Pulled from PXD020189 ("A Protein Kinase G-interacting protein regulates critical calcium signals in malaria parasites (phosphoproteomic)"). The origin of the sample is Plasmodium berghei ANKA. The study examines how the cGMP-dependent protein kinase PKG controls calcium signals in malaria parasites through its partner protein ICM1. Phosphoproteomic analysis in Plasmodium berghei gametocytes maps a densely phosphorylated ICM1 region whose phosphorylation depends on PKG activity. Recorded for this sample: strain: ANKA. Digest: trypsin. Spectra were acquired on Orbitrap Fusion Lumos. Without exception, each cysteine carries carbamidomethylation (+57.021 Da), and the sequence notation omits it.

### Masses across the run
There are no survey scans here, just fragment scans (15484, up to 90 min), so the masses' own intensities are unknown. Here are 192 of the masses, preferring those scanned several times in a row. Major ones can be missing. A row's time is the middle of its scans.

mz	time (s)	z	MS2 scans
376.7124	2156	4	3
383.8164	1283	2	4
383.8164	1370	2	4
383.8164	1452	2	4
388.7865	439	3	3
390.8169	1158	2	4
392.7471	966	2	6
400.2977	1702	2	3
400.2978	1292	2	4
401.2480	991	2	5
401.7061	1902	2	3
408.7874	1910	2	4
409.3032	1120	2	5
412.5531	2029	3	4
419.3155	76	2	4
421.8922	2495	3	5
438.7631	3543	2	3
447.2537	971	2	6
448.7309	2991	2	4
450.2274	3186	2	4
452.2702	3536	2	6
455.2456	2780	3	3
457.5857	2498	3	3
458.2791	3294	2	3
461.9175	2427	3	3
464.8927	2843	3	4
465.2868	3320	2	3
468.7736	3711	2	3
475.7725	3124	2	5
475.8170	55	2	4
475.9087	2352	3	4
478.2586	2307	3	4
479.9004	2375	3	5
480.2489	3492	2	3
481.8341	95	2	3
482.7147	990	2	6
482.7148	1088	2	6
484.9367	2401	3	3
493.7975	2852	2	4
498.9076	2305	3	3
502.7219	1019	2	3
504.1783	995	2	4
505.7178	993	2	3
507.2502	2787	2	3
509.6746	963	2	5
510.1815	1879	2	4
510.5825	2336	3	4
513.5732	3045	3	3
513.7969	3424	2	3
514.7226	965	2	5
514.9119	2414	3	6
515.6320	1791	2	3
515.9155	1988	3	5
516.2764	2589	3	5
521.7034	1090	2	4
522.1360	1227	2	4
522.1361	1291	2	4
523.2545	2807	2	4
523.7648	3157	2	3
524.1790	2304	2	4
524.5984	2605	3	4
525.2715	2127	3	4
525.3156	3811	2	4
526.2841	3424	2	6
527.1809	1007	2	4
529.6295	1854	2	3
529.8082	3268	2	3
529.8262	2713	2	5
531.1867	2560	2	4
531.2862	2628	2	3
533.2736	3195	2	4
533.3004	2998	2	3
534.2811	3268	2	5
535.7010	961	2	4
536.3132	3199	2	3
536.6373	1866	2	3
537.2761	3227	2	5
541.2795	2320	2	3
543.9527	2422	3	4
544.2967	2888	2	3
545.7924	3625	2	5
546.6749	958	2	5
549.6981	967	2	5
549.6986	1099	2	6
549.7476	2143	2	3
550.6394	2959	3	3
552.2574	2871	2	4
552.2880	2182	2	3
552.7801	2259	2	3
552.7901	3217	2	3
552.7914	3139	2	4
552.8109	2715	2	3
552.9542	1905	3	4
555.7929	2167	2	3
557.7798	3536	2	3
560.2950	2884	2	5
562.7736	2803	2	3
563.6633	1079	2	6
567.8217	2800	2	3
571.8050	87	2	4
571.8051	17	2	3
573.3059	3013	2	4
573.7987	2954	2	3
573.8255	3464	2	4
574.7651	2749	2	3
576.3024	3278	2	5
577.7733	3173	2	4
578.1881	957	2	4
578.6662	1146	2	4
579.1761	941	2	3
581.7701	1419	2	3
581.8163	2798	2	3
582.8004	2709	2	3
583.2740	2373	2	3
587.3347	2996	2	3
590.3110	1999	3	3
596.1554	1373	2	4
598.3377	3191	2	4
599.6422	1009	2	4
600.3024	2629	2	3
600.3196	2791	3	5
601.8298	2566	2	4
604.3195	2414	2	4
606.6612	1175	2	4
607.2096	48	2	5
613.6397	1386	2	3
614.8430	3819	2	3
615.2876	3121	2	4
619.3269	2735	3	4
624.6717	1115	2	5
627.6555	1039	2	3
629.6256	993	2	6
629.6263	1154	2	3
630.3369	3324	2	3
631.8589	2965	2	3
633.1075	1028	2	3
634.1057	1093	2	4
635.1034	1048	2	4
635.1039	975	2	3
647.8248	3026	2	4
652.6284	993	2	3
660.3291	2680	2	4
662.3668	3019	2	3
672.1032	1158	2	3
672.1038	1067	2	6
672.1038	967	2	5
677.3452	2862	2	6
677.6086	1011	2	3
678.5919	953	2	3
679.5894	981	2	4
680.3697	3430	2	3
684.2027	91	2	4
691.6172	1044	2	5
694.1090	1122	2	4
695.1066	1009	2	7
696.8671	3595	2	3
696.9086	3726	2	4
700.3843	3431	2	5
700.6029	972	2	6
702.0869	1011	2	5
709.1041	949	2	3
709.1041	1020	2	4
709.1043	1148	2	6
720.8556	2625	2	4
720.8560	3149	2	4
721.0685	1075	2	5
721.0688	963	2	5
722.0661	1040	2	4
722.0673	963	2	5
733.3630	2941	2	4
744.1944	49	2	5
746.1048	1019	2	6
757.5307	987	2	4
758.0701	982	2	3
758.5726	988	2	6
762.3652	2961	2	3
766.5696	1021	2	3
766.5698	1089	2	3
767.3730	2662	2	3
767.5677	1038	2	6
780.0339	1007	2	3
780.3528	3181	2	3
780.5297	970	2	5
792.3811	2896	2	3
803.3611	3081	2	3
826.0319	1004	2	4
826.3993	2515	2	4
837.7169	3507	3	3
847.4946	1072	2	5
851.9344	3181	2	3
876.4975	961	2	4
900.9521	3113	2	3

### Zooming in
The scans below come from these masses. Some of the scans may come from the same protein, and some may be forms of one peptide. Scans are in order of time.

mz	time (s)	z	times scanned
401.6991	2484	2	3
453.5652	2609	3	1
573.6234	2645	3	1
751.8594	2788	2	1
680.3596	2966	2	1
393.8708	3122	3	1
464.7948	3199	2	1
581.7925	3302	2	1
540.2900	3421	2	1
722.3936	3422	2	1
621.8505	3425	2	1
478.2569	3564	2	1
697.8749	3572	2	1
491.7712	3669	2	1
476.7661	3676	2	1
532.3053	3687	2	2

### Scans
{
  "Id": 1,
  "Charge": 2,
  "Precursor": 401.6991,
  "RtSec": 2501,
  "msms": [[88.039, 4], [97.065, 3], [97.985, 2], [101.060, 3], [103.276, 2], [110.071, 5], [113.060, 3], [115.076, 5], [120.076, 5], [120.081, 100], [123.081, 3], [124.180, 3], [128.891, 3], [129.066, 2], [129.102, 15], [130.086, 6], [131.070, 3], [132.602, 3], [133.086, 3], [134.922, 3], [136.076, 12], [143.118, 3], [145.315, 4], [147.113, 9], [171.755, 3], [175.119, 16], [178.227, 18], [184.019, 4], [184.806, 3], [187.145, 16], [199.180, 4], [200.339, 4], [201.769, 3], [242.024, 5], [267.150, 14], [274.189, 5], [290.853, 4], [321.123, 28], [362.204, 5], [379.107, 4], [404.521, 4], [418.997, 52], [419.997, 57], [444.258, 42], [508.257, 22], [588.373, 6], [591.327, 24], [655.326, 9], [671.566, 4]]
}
Matched peaks: nothing assigned
Putative peptide: not identified

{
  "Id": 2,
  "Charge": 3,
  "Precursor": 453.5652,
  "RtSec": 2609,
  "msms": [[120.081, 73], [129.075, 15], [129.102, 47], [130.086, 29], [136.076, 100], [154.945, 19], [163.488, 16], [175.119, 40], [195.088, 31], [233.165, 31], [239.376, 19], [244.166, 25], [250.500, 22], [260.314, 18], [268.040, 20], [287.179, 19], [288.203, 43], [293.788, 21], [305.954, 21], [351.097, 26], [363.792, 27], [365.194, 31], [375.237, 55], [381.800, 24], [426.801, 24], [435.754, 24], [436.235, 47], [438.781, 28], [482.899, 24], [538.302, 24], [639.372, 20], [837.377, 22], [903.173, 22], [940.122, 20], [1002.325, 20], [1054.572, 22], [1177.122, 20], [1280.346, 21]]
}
Matched peaks: Y immonium at 136.076, y3 at 375.237, y2 at 288.203, y1 at 175.119, b4 at 365.194, b2 at 195.088, y4 at 538.302
Putative peptide: GHIGLNDNYSLR
Chance of being right: 0.99
Other possibilities: n/a

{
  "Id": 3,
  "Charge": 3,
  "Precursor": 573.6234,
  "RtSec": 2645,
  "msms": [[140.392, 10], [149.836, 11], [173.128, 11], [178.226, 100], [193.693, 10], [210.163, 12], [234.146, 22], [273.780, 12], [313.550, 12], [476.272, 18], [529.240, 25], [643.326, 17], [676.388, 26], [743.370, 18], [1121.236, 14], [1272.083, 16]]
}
Matched peaks: y6 at 676.388, b4 at 529.240, y2 at 234.146, y4 at 476.272, b6 at 743.370
Putative peptide: NREELTDNASILESK
Chance of being right: 0.90
Other possibilities: n/a

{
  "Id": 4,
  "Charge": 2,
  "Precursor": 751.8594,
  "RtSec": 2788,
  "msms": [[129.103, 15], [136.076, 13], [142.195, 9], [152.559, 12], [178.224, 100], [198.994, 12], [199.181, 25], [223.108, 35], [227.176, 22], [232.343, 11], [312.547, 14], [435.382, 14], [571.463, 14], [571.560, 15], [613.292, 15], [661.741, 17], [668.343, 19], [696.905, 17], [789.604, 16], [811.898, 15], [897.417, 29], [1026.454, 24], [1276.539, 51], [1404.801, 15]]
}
Matched peaks: y11 at 1276.539, y8 at 897.417, a2 at 199.181, y9 at 1026.454, b2 at 227.176, y6 at 668.343, Y immonium at 136.076
Putative peptide: LLSYENDYTASAR
Chance of being right: 0.90
Other possibilities: n/a

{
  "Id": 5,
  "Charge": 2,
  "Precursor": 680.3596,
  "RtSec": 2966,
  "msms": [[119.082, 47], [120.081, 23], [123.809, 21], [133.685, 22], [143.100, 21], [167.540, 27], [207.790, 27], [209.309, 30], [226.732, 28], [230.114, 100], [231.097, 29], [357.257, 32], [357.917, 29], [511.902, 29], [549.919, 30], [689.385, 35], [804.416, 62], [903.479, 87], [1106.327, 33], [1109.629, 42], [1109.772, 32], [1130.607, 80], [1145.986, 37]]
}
Matched peaks: b2 at 230.114, y8 at 903.479, y10 at 1130.607, y7 at 804.416, y6 at 689.385
Putative peptide: TQNLVDVDTLNK
Chance of being right: 0.90
Other possibilities: n/a

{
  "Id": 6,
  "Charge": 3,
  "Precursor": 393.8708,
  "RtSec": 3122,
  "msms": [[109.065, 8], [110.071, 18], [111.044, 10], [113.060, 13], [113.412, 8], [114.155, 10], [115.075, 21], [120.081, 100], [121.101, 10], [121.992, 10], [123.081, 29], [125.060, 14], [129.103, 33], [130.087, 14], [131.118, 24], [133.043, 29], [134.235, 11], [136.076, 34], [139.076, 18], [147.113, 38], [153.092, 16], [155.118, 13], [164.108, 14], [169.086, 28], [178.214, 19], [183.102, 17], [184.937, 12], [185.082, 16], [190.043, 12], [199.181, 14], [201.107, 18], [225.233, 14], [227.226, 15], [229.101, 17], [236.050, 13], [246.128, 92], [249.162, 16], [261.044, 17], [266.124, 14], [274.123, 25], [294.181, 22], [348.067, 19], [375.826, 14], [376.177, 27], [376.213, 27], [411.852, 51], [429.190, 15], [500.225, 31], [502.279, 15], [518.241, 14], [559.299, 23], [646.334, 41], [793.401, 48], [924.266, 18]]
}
Matched peaks: F immonium at 120.081, a2 at 246.128, y7 at 793.401, y6 at 646.334, y1 at 147.113, y1-H2O at 129.103, C(cam) immonium at 133.043, b2 at 274.123, y5 at 559.299, y2 at 294.181, H immonium at 110.071, internal-FSGH at 429.190, y4 at 502.279, y1-NH3 at 130.087, internal-GHA at 266.124
Putative peptide: ICLFSGHAFK
Chance of being right: 0.99
Other possibilities: n/a

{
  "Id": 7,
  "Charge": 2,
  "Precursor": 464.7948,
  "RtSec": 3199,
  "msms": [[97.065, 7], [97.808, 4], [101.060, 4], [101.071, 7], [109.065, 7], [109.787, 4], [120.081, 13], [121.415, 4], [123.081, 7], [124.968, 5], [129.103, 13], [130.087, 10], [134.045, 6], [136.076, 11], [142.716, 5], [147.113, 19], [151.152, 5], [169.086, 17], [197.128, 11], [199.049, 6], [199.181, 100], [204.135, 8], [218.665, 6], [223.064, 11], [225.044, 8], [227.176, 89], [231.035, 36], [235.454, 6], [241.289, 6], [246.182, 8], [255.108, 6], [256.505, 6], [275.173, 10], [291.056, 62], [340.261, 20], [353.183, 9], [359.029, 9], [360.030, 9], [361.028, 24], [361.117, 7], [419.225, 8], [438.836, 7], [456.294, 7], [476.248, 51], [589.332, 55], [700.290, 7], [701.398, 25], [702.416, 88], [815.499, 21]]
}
Matched peaks: a2 at 199.181, b2 at 227.176, y8 at 702.416, y7 at 589.332, y6 at 476.248, y9 at 815.499, b3 at 340.261, y1 at 147.113, y1-H2O at 129.103, y3 at 275.173, y1-NH3 at 130.087, y2 at 204.135, y5 at 419.225
Putative peptide: ILLLGGSAGK
Chance of being right: 0.99
Other possibilities: n/a

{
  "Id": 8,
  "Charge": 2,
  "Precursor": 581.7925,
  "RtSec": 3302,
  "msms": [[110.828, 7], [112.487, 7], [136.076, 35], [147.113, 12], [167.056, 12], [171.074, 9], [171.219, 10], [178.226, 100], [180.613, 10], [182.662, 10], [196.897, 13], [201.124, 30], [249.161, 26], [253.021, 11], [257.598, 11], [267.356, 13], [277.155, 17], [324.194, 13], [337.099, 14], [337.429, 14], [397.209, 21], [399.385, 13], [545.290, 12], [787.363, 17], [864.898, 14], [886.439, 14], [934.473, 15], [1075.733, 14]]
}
Matched peaks: Y immonium at 136.076, a2 at 249.161, b2 at 277.155, y7 at 787.363, y8 at 886.439, y1 at 147.113
Putative peptide: LYVTYFGGDK
Chance of being right: 0.90
Other possibilities: n/a

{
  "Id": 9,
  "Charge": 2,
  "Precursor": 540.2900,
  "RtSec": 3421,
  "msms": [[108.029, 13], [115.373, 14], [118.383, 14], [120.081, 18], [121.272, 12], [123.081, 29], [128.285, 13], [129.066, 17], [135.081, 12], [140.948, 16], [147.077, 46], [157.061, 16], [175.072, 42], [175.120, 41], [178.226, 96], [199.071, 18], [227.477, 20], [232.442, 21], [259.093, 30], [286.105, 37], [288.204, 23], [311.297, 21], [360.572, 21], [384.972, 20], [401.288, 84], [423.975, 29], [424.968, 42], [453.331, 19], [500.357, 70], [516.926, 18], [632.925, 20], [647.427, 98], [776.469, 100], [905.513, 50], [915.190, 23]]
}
Matched peaks: y6 at 776.469, y5 at 647.427, y3 at 401.288, y4 at 500.357, y7 at 905.513, a2 at 147.077, b2 at 175.072, y1 at 175.120, b3-H2O at 286.105, internal-EE at 259.093, y2 at 288.204, F immonium at 120.081, b2-H2O at 157.061
Putative peptide: SSEEFVILR
Chance of being right: 0.99
Other possibilities: n/a

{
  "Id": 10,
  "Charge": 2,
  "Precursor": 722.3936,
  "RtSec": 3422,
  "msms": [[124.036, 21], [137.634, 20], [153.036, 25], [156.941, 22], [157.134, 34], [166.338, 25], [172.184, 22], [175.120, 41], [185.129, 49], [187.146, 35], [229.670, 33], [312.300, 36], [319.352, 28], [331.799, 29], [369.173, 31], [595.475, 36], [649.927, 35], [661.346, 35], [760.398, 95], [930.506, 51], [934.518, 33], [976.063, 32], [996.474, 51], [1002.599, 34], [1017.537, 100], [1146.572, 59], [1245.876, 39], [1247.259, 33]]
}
Matched peaks: y10 at 1017.537, y7 at 760.398, y11 at 1146.572, y9 at 930.506, b2 at 185.129, y1 at 175.120, a2 at 157.134
Putative peptide: ALIESGLGNSIVDR
Chance of being right: 0.90
Other possibilities: n/a

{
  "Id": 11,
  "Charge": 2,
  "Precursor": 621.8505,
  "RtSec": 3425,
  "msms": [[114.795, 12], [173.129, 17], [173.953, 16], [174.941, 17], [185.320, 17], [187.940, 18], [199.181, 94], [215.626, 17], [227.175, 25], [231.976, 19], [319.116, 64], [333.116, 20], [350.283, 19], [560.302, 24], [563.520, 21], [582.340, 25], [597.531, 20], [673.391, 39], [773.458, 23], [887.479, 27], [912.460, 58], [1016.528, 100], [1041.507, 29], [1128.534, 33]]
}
Matched peaks: y9 at 1016.528, a2 at 199.181, y6 at 673.391, y8 at 887.479, b2 at 227.175, y5 at 560.302
Putative peptide: LIEDVIAENVK
Chance of being right: 0.90
Other possibilities: n/a

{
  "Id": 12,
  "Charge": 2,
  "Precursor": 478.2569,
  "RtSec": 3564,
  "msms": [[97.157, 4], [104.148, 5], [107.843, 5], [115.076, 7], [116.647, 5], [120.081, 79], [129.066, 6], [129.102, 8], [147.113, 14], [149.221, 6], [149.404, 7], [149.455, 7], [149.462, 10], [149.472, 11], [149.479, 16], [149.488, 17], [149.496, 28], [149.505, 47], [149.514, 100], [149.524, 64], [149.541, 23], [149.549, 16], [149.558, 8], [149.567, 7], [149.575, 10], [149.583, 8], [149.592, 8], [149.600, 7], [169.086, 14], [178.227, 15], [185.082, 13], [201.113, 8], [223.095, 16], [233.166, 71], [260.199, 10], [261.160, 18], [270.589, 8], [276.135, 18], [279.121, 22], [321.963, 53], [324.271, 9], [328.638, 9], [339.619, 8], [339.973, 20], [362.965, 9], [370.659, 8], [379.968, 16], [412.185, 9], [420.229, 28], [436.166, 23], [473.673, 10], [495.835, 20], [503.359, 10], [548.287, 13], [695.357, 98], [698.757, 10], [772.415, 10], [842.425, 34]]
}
Matched peaks: y5 at 695.357, F immonium at 120.081, a2 at 233.166, y6 at 842.425, y3 at 420.229, internal-FQC at 436.166, b2 at 261.160, y1 at 147.113, y4 at 548.287, y2 at 260.199, y1-H2O at 129.102
Putative peptide: LFFQCLK
Chance of being right: 0.99
Other possibilities: n/a

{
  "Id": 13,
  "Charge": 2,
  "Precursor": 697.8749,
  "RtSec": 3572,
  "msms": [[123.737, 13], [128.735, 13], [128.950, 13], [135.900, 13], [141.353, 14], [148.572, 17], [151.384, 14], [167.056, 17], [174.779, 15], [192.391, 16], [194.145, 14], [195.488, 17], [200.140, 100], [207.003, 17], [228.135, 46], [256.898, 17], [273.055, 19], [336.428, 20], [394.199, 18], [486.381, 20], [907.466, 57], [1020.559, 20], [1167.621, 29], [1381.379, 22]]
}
Matched peaks: a2 at 200.140, y7 at 907.466, b2 at 228.135, y9 at 1167.621, y8 at 1020.559
Putative peptide: NIFIYNLNQQK
Chance of being right: 0.90
Other possibilities: n/a

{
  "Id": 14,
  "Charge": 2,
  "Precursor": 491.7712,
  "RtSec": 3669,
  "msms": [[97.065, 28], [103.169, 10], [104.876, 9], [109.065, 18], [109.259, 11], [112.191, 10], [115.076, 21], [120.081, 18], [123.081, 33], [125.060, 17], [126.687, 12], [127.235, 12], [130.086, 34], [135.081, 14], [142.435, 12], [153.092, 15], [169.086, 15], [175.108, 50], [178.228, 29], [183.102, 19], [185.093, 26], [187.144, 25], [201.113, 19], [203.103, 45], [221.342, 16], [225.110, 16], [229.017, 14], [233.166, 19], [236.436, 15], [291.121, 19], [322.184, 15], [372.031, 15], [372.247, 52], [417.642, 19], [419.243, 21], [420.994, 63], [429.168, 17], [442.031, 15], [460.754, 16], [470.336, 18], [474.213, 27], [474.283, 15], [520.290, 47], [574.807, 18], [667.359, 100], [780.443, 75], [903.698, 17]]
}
Matched peaks: y5 at 667.359, y6 at 780.443, a2 at 175.108, y4 at 520.290, b2 at 203.103, b2-H2O at 185.093, y3 at 419.243, F immonium at 120.081
Putative peptide: TTLFTPFR
Chance of being right: 0.99
Other possibilities: n/a

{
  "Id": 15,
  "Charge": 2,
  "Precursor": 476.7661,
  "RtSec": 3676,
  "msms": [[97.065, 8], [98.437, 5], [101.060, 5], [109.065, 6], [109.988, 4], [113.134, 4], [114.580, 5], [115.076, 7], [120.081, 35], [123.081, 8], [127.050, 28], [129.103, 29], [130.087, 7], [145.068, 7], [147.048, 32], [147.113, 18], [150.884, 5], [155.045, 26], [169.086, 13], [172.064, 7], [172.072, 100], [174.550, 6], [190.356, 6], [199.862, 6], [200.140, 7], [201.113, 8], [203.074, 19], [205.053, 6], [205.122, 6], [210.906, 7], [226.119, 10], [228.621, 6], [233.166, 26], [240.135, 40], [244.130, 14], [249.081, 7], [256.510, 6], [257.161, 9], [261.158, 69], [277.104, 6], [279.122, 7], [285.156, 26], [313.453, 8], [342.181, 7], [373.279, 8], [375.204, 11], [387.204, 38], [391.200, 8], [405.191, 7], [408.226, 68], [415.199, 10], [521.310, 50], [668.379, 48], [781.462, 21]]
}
Matched peaks: b2 at 172.072, y2 at 261.158, y3 at 408.226, y4 at 521.310, y5 at 668.379, F immonium at 120.081, y1-H2O at 129.103, b2-NH3 at 155.045, b3 at 285.156, y6 at 781.462, y1 at 147.113, y2-NH3 at 244.130, internal-NLF at 375.204, b4-NH3 at 415.199, a3 at 257.161, y3-NH3 at 391.200, y1-NH3 at 130.087
Putative peptide: GNLFIFNK
Chance of being right: 0.99
Other possibilities: n/a

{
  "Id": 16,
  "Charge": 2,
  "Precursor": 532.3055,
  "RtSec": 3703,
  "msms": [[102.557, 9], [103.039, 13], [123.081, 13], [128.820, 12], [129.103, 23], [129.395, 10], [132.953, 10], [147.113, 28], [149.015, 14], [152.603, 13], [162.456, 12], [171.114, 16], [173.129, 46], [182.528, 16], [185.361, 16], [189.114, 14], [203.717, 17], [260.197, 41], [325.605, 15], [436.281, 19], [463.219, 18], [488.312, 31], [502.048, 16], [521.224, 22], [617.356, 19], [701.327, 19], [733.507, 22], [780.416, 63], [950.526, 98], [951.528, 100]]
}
Matched peaks: y8 isotope at 951.528, y8 at 950.526, y6 at 780.416, y2 at 260.197, y4 at 488.312, y1 at 147.113, y1-H2O at 129.103, internal-YEID at 521.224, y5 at 617.356, internal-GIYE at 463.219, b2 at 171.114
Putative peptide: IGIYEIDIK
Chance of being right: 0.99
Other possibilities: n/a

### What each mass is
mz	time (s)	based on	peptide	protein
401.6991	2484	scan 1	unknown	-
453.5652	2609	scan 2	GHIGLNDNYSLR	Nucleoporin NUP637, putative (A0A509ACY3)
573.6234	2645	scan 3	NREELTDNASILESK	Nucleoporin NUP637, putative (A0A509ACY3)
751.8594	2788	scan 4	LLSYENDYTASAR	Nucleoporin NUP637, putative (A0A509ACY3)
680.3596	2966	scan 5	TQNLVDVDTLNK	Nucleoporin NUP637, putative (A0A509ACY3)
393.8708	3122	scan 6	ICLFSGHAFK	DNA/RNA-binding protein Alba 4, putative (A0A509AQX1)
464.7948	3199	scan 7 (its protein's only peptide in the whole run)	ILLLGGSAGK	P-loop containing nucleoside triphosphate hydrolase, putative (A0A509AEX5) (rests on one peptide)
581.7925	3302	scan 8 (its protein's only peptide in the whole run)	LYVTYFGGDK	Alanine--tRNA ligase (A0A509APN9) (rests on one peptide)
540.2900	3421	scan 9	SSEEFVILR	Bergheilysin (A0A509AMN1)
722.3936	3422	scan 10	ALIESGLGNSIVDR	Bergheilysin (A0A509AMN1)
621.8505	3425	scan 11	LIEDVIAENVK	DNA repair and recombination protein RAD54, putative (A0A509ANP1)
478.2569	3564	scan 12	LFFQCLK	Serine esterase, putative (A0A509AK39)
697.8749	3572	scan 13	NIFIYNLNQQK	Nucleoporin NUP637, putative (A0A509ACY3)
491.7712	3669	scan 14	TTLFTPFR	DNA repair and recombination protein RAD54, putative (A0A509ANP1)
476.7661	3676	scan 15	GNLFIFNK	Nucleoporin NUP637, putative (A0A509ACY3)
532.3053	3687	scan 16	IGIYEIDIK	Nucleoporin NUP637, putative (A0A509ACY3)

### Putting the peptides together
- Scans 2, 3, 4, 5, 13, 15 and 16: 7 peptides of Nucleoporin NUP637, putative (PBANKA_0107600, A0A509ACY3). These scans cover residues 502-513, 1319-1331, 3009-3019, 3175-3186, 4529-4543, 4657-4665 and 4677-4684 of its 5440 residues.
- Scans 9 and 10: 2 peptides of Bergheilysin (PBANKA_1137000, A0A509AMN1). These scans cover residues 409-422 and 734-742 of its 1149 residues.
- Scans 11 and 14: 2 peptides of DNA repair and recombination protein RAD54, putative (PBANKA_1226800, A0A509ANP1). These scans cover residues 46-53 and 453-463 of its 1048 residues.